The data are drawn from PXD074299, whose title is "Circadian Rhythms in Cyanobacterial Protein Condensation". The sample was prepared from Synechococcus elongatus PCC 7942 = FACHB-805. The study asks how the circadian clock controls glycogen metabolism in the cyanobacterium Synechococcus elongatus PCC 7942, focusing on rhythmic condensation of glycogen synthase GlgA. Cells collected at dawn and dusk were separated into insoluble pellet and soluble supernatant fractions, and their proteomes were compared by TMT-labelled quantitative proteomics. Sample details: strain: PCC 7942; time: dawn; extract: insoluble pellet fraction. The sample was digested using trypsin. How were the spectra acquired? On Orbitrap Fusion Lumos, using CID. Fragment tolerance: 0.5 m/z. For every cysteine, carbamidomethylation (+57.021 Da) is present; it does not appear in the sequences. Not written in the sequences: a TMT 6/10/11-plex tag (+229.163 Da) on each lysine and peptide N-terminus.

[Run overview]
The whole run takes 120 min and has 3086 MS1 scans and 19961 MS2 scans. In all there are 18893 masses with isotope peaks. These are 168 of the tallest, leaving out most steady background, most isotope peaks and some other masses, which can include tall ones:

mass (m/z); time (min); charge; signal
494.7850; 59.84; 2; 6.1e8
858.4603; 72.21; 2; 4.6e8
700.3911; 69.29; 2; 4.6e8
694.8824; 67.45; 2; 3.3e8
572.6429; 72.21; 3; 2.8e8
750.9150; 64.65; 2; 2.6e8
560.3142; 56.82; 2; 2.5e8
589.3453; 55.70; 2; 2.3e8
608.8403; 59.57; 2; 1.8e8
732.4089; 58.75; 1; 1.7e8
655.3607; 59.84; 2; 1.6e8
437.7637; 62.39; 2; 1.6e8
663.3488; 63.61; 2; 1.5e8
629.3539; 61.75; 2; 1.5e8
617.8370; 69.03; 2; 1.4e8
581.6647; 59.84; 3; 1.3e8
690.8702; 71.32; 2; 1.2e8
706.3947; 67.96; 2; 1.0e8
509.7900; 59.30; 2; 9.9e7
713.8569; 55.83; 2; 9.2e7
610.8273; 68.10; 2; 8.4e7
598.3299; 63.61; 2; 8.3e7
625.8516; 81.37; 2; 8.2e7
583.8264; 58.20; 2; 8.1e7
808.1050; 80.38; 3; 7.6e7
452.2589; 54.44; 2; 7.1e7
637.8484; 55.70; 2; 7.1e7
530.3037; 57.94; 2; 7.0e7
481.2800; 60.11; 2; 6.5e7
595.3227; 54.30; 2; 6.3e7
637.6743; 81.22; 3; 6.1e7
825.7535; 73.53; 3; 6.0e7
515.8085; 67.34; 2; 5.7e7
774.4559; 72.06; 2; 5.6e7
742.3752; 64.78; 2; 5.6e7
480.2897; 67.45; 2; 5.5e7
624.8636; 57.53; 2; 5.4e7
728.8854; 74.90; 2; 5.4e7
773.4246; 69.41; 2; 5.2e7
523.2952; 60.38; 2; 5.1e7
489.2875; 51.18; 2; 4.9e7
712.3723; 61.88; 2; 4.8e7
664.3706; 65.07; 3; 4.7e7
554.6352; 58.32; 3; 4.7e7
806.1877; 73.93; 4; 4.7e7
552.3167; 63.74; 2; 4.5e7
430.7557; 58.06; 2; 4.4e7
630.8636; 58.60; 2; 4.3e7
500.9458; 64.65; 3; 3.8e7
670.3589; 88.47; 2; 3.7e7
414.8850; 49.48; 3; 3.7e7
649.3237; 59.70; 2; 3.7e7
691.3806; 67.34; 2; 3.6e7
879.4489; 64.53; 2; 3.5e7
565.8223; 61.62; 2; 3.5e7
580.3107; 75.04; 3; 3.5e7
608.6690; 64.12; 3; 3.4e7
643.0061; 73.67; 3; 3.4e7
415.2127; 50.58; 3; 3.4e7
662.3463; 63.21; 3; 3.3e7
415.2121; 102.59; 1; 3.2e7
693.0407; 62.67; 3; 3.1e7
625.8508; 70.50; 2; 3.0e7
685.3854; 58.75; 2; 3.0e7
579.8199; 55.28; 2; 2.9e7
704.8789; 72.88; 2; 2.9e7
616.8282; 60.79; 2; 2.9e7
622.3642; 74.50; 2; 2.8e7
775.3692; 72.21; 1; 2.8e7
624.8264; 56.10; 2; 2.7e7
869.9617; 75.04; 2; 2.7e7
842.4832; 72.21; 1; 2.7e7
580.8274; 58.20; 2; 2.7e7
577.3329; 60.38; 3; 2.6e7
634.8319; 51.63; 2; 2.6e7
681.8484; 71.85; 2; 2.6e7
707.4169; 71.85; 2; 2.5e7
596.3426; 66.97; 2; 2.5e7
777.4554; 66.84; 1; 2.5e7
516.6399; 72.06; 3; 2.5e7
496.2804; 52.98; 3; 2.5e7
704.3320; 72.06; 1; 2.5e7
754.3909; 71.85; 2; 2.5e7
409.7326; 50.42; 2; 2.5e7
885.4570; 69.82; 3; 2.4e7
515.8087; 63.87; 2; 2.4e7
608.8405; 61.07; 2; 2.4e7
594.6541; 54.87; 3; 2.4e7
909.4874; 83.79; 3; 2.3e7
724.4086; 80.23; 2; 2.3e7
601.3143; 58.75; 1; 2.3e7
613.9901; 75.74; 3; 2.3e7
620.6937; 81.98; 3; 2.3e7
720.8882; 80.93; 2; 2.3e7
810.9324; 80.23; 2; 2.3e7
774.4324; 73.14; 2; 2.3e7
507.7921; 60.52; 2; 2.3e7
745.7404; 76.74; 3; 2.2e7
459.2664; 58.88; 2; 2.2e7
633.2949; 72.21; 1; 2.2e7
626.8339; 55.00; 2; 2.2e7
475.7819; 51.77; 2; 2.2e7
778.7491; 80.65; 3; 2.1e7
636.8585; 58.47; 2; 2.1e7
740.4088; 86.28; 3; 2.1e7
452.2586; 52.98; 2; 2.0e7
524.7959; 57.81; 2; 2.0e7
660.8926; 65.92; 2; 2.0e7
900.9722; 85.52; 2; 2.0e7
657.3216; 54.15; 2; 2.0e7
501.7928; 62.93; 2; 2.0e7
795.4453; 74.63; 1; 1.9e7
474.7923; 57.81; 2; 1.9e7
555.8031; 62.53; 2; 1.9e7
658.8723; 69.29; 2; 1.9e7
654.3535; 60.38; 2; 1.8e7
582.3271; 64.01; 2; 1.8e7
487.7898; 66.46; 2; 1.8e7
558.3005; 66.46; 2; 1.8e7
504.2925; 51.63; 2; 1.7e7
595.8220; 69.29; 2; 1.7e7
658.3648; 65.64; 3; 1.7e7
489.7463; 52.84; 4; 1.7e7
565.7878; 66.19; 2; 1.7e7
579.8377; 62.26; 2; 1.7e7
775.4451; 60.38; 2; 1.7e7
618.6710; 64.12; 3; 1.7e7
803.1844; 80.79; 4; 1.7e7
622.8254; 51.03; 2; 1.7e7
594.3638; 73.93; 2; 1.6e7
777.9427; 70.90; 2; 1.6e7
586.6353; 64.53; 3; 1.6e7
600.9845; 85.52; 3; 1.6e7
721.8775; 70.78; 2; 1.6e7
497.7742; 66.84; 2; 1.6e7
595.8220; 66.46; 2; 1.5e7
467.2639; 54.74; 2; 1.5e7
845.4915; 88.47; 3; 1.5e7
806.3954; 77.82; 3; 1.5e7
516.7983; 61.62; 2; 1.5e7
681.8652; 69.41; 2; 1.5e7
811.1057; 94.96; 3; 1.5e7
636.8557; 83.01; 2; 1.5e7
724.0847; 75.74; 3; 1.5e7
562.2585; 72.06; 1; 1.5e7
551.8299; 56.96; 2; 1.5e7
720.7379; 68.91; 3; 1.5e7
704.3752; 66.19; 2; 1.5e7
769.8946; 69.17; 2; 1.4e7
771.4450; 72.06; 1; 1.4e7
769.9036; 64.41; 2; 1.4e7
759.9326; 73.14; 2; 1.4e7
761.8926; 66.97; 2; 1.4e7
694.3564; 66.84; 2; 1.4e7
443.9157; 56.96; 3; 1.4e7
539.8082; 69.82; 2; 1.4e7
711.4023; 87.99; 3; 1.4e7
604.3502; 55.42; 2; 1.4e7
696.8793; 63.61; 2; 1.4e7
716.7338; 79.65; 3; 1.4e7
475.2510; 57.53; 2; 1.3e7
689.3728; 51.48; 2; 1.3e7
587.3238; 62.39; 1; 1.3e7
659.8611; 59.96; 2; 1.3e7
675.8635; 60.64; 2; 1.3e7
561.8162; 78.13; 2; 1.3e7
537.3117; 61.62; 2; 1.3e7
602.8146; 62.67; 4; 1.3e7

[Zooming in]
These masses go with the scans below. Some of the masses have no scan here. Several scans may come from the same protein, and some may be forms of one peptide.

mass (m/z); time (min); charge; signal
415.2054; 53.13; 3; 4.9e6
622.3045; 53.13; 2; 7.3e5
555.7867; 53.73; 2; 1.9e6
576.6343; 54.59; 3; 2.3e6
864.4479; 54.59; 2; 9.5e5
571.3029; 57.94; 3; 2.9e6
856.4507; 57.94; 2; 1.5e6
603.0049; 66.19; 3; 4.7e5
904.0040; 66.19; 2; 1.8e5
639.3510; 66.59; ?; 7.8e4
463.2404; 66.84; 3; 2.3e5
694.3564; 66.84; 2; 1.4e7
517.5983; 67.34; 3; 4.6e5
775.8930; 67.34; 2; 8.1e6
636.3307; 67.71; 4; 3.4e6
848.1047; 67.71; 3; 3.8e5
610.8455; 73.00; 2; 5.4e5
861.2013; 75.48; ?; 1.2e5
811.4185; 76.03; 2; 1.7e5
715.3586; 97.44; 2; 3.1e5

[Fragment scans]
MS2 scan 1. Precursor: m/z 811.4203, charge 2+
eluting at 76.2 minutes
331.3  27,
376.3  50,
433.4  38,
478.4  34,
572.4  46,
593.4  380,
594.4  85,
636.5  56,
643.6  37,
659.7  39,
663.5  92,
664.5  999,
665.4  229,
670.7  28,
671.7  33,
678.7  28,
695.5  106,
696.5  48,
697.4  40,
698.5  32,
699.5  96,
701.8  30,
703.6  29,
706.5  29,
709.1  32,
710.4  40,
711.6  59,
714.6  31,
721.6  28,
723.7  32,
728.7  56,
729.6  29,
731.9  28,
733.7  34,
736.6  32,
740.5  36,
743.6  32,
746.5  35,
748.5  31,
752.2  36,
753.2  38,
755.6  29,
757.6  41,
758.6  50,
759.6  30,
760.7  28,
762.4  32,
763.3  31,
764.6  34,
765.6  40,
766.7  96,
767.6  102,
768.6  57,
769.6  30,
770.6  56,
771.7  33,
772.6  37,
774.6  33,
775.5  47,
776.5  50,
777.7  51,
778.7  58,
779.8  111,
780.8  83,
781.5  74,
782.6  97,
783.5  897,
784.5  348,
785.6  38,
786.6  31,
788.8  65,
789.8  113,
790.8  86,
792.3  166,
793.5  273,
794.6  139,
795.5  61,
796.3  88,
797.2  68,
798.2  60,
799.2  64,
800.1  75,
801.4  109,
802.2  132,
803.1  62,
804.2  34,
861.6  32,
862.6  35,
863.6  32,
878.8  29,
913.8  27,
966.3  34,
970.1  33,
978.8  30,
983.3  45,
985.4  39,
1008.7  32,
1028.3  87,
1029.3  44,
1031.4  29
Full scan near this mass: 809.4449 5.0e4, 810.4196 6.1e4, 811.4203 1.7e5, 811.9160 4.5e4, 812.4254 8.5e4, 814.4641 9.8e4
Plausible peptides: not identified

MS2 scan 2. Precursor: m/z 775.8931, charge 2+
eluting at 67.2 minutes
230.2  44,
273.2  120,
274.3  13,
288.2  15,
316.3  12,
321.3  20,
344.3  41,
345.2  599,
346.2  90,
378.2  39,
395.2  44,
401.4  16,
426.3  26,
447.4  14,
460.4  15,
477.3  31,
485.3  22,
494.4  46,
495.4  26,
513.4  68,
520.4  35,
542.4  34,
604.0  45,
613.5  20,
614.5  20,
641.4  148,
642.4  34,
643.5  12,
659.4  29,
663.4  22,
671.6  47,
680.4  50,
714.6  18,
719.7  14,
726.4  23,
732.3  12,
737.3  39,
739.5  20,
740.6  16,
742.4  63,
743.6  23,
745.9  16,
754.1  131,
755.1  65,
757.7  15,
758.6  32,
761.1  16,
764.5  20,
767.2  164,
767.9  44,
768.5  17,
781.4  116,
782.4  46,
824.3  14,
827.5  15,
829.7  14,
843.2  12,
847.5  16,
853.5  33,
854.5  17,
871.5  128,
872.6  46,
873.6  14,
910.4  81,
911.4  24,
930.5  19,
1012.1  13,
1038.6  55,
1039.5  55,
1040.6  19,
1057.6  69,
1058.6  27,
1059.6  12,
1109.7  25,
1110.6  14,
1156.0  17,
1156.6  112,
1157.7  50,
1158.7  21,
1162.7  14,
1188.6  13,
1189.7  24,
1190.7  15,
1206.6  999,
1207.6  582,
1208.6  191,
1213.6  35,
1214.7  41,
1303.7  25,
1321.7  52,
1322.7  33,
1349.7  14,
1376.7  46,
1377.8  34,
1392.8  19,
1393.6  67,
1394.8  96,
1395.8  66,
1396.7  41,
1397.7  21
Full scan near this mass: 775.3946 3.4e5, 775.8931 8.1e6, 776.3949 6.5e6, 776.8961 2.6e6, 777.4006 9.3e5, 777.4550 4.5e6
Plausible peptides:
#1 DPAQETWVGYR - near certain, 99%
Ion assignments: y2-17 321.3, b1 345.2, y3-17 378.2, y3 395.2, y4-17 477.3, a3 485.3, y4 494.4, b3 513.4, y10(2+) 604.0, a4 613.5, b4 641.4, b4 iso1 642.4, y5-17 663.4, y5 680.4, a5 742.4, y6-17 764.5, precursor-18(2+) 767.2, y6 781.4, y6 iso1 782.4, b6-18 853.5, b6 871.5, b6 iso1 872.6, y7 910.4, y7 iso1 911.4, y8 1038.6, b7 1057.6, b7 iso1 1058.6, y9 1109.7, y9 iso1 1110.6, b8 1156.6, b8 iso1 1157.7, y10-17 1189.7, y10-17 iso1 1190.7, y10 1206.6, y10 iso1 1207.6, b9 1213.6, b10 1376.7, b10 iso1 1377.8

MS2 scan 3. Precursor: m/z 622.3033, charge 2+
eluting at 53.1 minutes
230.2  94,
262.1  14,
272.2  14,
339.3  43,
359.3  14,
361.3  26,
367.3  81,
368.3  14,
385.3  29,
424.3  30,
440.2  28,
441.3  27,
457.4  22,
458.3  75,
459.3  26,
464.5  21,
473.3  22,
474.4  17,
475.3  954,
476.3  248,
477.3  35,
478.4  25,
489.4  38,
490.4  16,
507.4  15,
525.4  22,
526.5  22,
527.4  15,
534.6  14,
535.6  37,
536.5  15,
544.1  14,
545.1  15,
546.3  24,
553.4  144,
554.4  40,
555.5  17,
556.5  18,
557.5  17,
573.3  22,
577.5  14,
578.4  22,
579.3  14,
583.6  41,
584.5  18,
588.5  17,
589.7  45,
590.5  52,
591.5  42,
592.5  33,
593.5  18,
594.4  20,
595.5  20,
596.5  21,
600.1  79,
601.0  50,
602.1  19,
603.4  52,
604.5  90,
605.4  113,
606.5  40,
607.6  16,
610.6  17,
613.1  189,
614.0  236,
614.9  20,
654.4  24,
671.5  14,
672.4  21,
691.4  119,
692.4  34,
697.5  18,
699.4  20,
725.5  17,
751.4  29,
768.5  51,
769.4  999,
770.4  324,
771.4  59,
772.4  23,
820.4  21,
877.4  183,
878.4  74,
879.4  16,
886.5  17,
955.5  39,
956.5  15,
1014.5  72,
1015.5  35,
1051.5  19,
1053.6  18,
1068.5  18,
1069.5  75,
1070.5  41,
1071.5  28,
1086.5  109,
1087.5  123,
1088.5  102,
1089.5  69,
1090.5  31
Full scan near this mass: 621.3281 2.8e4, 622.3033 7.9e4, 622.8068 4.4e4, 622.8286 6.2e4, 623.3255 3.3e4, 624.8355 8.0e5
Plausible peptides:
#1 HGETDWNR - near certain, 99%
Ion assignments: a1 339.3, b1 367.3, b1 iso1 368.3, b2 424.3, y3-17 458.3, y3-17 iso1 459.3, y3 475.3, y3 iso1 476.3, a3 525.4, b3 553.4, b3 iso1 554.4, y4-17 573.3, precursor-18(2+) 613.1, b4 654.4, y5 691.4, y5 iso1 692.4, b5-18 751.4, b5 769.4, b5 iso1 770.4, y6 820.4, y7 877.4, y7 iso1 878.4, b6 955.5, b6 iso1 956.5, b7 1069.5, b7 iso1 1070.5

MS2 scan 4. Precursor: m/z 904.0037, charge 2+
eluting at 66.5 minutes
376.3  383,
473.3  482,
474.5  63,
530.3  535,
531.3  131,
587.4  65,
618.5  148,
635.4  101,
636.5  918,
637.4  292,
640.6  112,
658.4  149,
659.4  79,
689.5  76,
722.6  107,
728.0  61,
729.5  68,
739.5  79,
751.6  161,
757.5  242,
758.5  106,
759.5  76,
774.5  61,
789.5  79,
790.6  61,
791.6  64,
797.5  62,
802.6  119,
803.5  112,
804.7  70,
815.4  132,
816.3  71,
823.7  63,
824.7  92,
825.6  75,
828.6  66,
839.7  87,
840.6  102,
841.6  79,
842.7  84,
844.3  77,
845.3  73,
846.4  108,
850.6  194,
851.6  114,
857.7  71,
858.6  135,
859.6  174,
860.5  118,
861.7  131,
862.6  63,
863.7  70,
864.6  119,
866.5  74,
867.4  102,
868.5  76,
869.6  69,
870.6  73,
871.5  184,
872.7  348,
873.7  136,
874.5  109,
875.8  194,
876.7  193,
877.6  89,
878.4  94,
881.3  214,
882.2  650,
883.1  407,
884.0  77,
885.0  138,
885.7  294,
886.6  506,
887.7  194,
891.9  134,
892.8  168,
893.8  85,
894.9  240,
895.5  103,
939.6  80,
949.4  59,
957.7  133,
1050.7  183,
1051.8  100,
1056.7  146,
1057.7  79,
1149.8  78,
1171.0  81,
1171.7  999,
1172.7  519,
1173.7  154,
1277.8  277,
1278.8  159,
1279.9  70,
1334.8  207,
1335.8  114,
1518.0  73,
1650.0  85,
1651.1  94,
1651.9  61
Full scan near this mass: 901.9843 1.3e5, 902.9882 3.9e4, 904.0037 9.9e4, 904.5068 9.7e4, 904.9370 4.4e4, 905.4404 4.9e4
Plausible peptides:
#1 QGN[+0.9840]GAVTVVDYPK - very likely, 95%
Ion assignments: y1 376.3, y2 473.3, y2 iso1 474.5, b3 530.3, b3 iso1 531.3, b4 587.4, y3-18 618.5, y3 636.5, y3 iso1 637.4, b5 658.4, b5 iso1 659.4, a6 729.5, b6-18 739.5, y4 751.6, b6 757.5, b6 iso1 758.5, b7-18 840.6, y5 850.6, y5 iso1 851.6, b7 858.6, b8-18 939.6, b8 957.7, y7 1050.7, y7 iso1 1051.8, b9 1056.7, b9 iso1 1057.7, y8 1149.8, b10 1171.7, b10 iso1 1172.7, y10 1277.8, y10 iso1 1278.8, b11 1334.8, b11 iso1 1335.8

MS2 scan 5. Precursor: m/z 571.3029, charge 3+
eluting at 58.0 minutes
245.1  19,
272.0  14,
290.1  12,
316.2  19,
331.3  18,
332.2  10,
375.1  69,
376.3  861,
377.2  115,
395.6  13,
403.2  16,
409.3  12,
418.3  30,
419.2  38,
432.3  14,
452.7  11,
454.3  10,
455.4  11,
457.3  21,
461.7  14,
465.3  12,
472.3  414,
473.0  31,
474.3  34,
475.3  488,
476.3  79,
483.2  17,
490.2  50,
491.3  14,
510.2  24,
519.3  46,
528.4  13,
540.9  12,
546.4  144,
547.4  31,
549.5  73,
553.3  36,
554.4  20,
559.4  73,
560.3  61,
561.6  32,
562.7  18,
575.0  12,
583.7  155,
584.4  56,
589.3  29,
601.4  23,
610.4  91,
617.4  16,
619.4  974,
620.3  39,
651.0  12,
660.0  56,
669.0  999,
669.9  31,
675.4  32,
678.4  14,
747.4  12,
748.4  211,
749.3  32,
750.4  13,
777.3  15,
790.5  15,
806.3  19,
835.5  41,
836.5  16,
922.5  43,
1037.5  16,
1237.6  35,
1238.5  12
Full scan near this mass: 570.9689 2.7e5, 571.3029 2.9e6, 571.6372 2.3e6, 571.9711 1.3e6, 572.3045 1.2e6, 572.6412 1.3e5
Plausible peptides:
#1 TTQGMSSDEAVK - near certain, 99%
Ion assignments: y1 376.3, y1 iso1 377.2, b6(2+) 418.3, y2-18 457.3, y2 475.3, y2 iso1 476.3, b8(2+) 519.3, y3 546.4, y3 iso1 547.4, b9(2+) 583.7, b10-18(2+) 610.4, b10(2+) 619.4, b11-18(2+) 660.0, b11(2+) 669.0, y4 675.4, b5 748.4, b5 iso1 749.3, b6 835.5, b6 iso1 836.5, b7 922.5, b8 1037.5, b10 1237.6, b10 iso1 1238.5

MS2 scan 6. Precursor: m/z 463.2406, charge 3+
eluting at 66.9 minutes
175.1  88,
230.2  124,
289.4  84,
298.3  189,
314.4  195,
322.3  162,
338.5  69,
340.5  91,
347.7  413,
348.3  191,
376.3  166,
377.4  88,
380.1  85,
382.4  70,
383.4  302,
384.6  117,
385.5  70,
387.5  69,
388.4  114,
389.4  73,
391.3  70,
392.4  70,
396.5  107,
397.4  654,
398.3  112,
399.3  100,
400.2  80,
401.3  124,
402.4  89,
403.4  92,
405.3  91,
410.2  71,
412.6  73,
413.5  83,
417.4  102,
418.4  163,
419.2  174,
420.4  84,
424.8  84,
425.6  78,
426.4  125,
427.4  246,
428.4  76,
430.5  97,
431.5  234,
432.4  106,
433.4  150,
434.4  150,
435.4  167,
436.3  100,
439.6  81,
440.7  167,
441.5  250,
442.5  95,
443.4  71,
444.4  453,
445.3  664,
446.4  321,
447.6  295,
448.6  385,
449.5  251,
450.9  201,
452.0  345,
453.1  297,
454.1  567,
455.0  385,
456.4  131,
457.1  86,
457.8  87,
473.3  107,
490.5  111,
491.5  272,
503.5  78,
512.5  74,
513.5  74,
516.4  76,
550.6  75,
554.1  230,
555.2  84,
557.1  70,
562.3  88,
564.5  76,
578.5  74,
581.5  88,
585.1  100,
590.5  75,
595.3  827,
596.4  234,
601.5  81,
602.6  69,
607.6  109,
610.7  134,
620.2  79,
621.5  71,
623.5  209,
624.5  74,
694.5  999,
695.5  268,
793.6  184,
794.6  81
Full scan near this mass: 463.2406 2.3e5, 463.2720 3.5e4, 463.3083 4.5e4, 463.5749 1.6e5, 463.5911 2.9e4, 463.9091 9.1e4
Plausible peptides:
#1 YVDSVGTFDR - very likely, 85%
Ion assignments: y1 175.1, y5(2+) 298.3, y6(2+) 347.7, y7(2+) 391.3, b5(2+) 397.4, y8(2+) 448.6, y5 595.3, y5 iso1 596.4, y6 or b4 694.5, b5 793.6, b5 iso1 794.6

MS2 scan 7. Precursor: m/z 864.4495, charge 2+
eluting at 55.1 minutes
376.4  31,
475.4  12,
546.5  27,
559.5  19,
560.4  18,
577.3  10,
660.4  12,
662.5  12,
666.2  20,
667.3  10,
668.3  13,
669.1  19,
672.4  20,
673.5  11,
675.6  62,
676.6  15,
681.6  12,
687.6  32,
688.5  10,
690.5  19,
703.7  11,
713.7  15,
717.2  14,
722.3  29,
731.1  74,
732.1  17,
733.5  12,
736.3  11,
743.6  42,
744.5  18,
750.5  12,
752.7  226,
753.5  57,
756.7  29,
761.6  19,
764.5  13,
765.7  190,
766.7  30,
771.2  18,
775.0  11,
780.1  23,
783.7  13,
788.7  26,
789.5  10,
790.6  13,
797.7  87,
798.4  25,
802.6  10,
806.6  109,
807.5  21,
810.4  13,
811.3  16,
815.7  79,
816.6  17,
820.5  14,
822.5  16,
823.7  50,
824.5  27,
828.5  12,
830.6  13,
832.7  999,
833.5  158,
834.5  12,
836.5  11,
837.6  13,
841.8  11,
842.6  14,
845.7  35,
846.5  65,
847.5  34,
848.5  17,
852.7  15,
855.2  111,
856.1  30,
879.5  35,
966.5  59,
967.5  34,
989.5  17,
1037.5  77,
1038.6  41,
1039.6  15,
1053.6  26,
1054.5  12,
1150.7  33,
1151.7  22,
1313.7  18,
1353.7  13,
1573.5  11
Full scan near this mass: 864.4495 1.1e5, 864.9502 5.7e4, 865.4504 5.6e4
Relative to scan 5, the neutral mass is about 16.00 Da heavier. The peaks in common include that scan's y1, y3 and y4. Shifted by that mass: scan 5's b8 to 1053.6.
Plausible peptides:
#1 TTQGM[+15.9949]SSDEAVK - very likely, 90%
Ion assignments: y1 376.4, y3 546.5, y4 675.6, y4 iso1 676.6, precursor-18(2+) 855.2, b8 1053.6, b8 iso1 1054.5, y9-18 1150.7

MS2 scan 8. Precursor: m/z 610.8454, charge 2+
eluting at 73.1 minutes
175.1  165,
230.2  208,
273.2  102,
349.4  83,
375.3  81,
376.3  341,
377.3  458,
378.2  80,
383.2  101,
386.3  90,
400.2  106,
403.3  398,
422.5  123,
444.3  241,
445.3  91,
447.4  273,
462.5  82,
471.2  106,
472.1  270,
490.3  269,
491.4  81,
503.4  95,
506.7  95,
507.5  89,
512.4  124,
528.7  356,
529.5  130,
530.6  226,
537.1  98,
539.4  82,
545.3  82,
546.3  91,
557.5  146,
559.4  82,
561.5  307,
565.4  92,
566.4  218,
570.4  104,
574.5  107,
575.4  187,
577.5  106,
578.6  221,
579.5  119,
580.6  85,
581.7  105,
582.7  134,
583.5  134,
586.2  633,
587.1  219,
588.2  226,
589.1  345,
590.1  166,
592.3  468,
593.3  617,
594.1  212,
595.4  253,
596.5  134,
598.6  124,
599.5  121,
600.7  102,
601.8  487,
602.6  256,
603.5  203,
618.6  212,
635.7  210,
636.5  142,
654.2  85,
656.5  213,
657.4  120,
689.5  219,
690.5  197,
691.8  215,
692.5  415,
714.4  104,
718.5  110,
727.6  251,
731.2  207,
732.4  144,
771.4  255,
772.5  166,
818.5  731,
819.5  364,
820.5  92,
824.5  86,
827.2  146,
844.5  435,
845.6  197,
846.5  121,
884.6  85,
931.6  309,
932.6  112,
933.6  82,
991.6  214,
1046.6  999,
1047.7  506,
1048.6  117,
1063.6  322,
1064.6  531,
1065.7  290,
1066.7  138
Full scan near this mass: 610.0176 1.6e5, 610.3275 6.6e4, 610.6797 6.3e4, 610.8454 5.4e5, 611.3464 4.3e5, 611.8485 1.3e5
Plausible peptides:
#1 FLQAELDR - near certain, 99%
Ion assignments: y1 175.1, a1 349.4, b1 377.3, b1 iso1 378.2, y3-17 386.3, y3 403.3, a2 462.5, b2 490.3, b2 iso1 491.4, precursor-18(2+) 601.8, b3 618.6, b4 689.5, y6-17 714.4, b5 818.5, b5 iso1 819.5, y7 844.5, y7 iso1 845.6, b6 931.6, b6 iso1 932.6, b7 1046.6, b7 iso1 1047.7

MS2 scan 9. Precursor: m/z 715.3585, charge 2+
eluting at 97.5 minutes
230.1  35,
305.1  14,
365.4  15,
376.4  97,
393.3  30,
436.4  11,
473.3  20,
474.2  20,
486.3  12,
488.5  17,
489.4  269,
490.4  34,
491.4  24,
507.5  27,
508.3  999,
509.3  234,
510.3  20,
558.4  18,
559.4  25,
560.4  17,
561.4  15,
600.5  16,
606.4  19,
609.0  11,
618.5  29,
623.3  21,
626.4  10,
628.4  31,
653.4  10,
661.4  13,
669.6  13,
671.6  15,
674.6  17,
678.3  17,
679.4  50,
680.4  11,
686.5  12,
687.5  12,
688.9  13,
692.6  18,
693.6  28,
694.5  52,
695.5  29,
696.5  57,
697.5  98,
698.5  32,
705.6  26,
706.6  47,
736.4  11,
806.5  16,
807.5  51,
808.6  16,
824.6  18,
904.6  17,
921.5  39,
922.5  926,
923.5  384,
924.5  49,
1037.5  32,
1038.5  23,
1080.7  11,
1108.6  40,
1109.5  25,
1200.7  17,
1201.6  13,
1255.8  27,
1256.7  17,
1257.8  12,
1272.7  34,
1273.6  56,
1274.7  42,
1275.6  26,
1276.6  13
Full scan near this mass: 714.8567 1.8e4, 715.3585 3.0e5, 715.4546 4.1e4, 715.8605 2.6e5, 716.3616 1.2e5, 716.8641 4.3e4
Plausible peptides:
#1 YDWIDWFR - near certain, 99%
Ion assignments: b1 393.3, y3 or b2 508.3, y4 623.3, b3 694.5, b3 iso1 695.5, precursor-18(2+) 706.6, b4 807.5, b4 iso1 808.6, y6 922.5, y6 iso1 923.5, y7 1037.5, y7 iso1 1038.5, b6 1108.6, b6 iso1 1109.5, b7 1255.8, b7 iso1 1256.7

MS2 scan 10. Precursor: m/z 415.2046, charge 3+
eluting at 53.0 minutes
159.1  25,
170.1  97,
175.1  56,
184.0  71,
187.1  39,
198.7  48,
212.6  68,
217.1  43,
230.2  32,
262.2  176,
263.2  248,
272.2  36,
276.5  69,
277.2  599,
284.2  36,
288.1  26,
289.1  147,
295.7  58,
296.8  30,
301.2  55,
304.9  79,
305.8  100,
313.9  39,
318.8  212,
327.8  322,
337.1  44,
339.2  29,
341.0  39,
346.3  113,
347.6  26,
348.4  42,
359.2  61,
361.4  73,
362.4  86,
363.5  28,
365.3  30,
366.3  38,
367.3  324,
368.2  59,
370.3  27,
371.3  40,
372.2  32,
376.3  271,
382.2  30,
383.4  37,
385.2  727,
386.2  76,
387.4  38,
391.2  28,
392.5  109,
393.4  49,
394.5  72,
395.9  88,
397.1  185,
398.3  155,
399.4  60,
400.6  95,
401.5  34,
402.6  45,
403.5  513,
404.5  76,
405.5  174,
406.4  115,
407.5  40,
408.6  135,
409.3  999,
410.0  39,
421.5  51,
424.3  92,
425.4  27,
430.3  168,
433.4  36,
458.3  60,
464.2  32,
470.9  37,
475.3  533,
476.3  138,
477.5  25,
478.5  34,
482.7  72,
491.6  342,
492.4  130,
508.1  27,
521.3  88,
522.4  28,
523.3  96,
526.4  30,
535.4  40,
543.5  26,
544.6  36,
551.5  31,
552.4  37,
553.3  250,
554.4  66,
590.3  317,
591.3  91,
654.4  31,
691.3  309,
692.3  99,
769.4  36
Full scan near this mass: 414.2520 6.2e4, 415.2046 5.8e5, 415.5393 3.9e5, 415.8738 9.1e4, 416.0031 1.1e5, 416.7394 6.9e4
The same neutral mass as scan 3, in a different charge state and at about the same time. The peaks in common include scan 3's b1, b2, b3, b4, b5, y3 and y5.
Plausible peptides:
#1 HGETDWNR - near certain, 99%
Ion assignments: immonium W 159.1, y1 175.1, b3(2+) 277.2, y2 289.1, b4-18(2+) 318.8, b4(2+) 327.8, y5(2+) 346.3, b1 367.3, b1 iso1 368.2, b5-18(2+) 376.3, b5(2+) 385.2, precursor-18(3+) 409.3, b2 424.3, b2 iso1 425.4, y7-18(2+) 430.3, y3 475.3, y3 iso1 476.3, b3 553.3, b3 iso1 554.4, y4 590.3, y4 iso1 591.3, b4 654.4, y5 691.3, y5 iso1 692.3, b5 769.4

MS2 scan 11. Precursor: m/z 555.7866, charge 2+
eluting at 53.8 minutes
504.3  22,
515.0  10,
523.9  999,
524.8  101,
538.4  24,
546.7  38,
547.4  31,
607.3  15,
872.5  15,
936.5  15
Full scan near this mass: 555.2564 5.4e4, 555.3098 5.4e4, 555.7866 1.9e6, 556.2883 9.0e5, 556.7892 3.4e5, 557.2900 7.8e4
Plausible peptides:
#1 M[+15.9949]TESLER - very likely, 90%
Ion assignments: y4 504.3, precursor-18(2+) 546.7, b3 607.3, b6 936.5

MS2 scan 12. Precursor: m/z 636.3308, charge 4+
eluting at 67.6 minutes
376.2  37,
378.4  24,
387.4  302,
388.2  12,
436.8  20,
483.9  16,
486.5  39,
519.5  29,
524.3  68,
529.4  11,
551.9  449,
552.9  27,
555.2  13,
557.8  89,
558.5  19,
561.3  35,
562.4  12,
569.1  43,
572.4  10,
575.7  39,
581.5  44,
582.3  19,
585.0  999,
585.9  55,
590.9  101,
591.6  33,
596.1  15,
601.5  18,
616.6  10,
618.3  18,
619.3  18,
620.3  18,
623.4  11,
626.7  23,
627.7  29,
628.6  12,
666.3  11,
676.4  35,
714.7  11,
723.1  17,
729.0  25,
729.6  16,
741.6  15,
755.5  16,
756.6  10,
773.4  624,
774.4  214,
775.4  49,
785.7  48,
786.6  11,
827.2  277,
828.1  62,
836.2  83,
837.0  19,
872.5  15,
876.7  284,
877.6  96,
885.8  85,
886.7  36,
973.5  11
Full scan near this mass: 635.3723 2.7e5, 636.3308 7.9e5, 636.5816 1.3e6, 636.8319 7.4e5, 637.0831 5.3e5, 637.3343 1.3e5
Plausible peptides:
#1 QWHEAPHELVLTVPDGQGGSR - very likely, 90%
Ion assignments: y4 376.2, y8(2+) 387.4, y9(2+) 436.8, b12(3+) 557.8, y6 561.3, y6 iso1 562.4, b13(3+) 590.9, y7 676.4, b10(2+) 729.0, y8 773.4, y8 iso1 774.4, b11(2+) 785.7, b12-18(2+) 827.2, b12(2+) 836.2, b13-18(2+) 876.7, b13(2+) 885.8

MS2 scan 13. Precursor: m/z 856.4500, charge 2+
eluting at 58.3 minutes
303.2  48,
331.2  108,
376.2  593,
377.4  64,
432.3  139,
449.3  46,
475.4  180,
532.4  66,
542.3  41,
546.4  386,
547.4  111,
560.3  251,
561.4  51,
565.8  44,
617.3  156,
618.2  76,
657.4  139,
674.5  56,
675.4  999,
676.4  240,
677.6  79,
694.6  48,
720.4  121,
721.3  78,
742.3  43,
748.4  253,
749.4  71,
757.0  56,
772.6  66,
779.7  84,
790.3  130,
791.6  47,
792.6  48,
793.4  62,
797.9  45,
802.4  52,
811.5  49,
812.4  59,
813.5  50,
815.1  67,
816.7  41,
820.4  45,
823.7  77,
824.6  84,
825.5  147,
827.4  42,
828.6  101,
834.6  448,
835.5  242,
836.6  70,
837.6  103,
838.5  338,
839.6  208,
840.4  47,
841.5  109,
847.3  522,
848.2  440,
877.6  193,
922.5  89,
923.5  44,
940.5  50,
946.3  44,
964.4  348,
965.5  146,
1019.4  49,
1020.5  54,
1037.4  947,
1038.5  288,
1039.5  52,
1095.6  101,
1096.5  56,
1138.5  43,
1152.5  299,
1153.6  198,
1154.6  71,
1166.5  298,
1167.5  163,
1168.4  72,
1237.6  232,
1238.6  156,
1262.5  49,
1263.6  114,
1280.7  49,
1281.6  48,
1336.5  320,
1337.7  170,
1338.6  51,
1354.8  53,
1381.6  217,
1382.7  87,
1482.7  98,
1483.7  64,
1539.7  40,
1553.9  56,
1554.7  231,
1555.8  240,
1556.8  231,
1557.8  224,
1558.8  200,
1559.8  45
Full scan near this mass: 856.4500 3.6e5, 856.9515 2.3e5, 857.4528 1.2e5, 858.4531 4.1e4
The same neutral mass as scan 5, in a different charge state and at about the same time. Recurring here: scan 5's b5, b7, b8, b10, y1, y2, y3 and y4.
Plausible peptides:
#1 TTQGMSSDEAVK - near certain, 99%
Ion assignments: a1 303.2, b1 331.2, y1 376.2, y1 iso1 377.4, b2 432.3, y2 475.4, a3 532.4, b3-18 542.3, y3 546.4, y3 iso1 547.4, b3 560.3, b3 iso1 561.4, b4 617.3, b4 iso1 618.2, y4-18 657.4, y4 675.4, y4 iso1 676.4, a5 720.4, b5 748.4, b5 iso1 749.4, y5 790.3, precursor-18(2+) 847.3, b7 922.5, b7 iso1 923.5, y7 964.4, y7 iso1 965.5, b8-18 1019.4, b8-17 1020.5, b8 1037.4, b8 iso1 1038.5, y8 1095.6, y8 iso1 1096.5, a9 1138.5, y9 1152.5, y9 iso1 1153.6, b9 1166.5, b9 iso1 1167.5, b10 1237.6, b10 iso1 1238.6, y10-18 1262.5, y10-17 1263.6, y10 1280.7, y10 iso1 1281.6, b11 1336.5, b11 iso1 1337.7, y11 1381.6, y11 iso1 1382.7

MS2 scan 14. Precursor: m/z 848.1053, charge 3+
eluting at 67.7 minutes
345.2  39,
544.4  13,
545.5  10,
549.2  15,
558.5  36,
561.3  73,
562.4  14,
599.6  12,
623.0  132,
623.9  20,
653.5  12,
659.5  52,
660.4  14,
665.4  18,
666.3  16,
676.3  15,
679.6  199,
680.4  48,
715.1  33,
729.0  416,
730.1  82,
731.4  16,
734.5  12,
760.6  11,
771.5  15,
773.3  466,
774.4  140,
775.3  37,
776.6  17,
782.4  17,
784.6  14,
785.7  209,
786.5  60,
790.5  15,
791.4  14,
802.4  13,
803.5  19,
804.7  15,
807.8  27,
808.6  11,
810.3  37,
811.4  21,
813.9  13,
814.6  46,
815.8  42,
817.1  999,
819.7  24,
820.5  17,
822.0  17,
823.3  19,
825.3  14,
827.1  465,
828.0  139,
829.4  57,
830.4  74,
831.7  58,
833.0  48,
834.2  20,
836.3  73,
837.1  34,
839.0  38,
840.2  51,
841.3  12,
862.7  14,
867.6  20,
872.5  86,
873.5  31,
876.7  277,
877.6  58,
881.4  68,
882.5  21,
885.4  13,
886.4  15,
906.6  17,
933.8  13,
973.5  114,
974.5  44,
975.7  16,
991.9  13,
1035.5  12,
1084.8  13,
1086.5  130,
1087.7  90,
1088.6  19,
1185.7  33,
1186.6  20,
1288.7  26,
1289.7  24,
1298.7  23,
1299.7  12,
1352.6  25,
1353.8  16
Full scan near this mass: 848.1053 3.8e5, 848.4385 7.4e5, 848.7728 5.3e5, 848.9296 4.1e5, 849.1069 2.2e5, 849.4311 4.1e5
The same neutral mass as scan 12, at another charge and at about the same time. Recurring here: that scan's b10(2+), b11(2+), y6 and y8.
Plausible peptides:
#1 QWHEAPHELVLTVPDGQGGSR - near certain, 99%
Ion assignments: y6 561.3, y6 iso1 562.4, b8(2+) or b14(3+) 623.0, b9(2+) 679.6, b10(2+) 729.0, y8 773.3, y8 iso1 774.4, b11(2+) 785.7, b4 810.3, b4 iso1 811.4, b12-18(2+) 827.1, y16(2+) 831.7, y9 872.5, y9 iso1 873.5, b13-18(2+) 876.7, b5 881.4, b5 iso1 882.5, y10 973.5, y10 iso1 974.5, y11 1086.5, y11 iso1 1087.7, y12 1185.7, y12 iso1 1186.6, y13 1298.7, y13 iso1 1299.7

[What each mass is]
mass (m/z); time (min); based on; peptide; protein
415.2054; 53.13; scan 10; HGETDWNR; Phosphoglycerate mutase (Q31R02)
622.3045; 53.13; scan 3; HGETDWNR; Phosphoglycerate mutase (Q31R02)
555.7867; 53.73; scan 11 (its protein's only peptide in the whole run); M[+15.9949]TESLER; Uncharacterized protein (Q31LZ9) (rests on one peptide)
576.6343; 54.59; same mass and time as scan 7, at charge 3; TTQGM[+15.9949]SSDEAVK; Carboxyl-terminal-processing protease (Q31QC5)
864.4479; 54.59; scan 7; TTQGM[+15.9949]SSDEAVK; Carboxyl-terminal-processing protease (Q31QC5)
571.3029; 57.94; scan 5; TTQGMSSDEAVK; Carboxyl-terminal-processing protease (Q31QC5)
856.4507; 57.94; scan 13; TTQGMSSDEAVK; Carboxyl-terminal-processing protease (Q31QC5)
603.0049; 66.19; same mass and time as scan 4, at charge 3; QGN[+0.9840]GAVTVVDYPK; Phosphoglycerate mutase (Q31R02)
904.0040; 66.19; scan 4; QGN[+0.9840]GAVTVVDYPK; Phosphoglycerate mutase (Q31R02)
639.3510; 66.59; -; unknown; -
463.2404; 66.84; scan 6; YVDSVGTFDR; Carboxyl-terminal-processing protease (Q31QC5)
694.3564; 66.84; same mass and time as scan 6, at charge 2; YVDSVGTFDR; Carboxyl-terminal-processing protease (Q31QC5)
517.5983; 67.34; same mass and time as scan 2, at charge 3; DPAQETWVGYR; Xaa-Pro aminopeptidase (Q31S62)
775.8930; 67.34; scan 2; DPAQETWVGYR; Xaa-Pro aminopeptidase (Q31S62)
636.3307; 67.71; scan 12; QWHEAPHELVLTVPDGQGGSR; Phosphoglycerate mutase (Q31R02)
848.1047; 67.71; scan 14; QWHEAPHELVLTVPDGQGGSR; Phosphoglycerate mutase (Q31R02)
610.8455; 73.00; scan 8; FLQAELDR; Peptidase M14, carboxypeptidase A (Q8KPU3)
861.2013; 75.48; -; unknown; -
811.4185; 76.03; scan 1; unknown; -
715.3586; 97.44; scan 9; YDWIDWFR; Peptidase M14, carboxypeptidase A (Q8KPU3)

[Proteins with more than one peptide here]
- Scans 3, 4, 10, 12 and 14: 3 peptides of Phosphoglycerate mutase (Synpcc7942_0485, Q31R02). These scans cover residues 110-130, 236-243 and 403-415 of its 445 residues.
- Scans 5, 6, 7 and 13: 2 peptides of Carboxyl-terminal-processing protease (Synpcc7942_0712, Q31QC5). These scans cover residues 55-64 and 165-176 of its 425 residues.
- Scans 8 and 9: 2 peptides of Peptidase M14, carboxypeptidase A (SEC0015, Q8KPU3). These scans cover residues 355-362 and 417-424 of its 559 residues.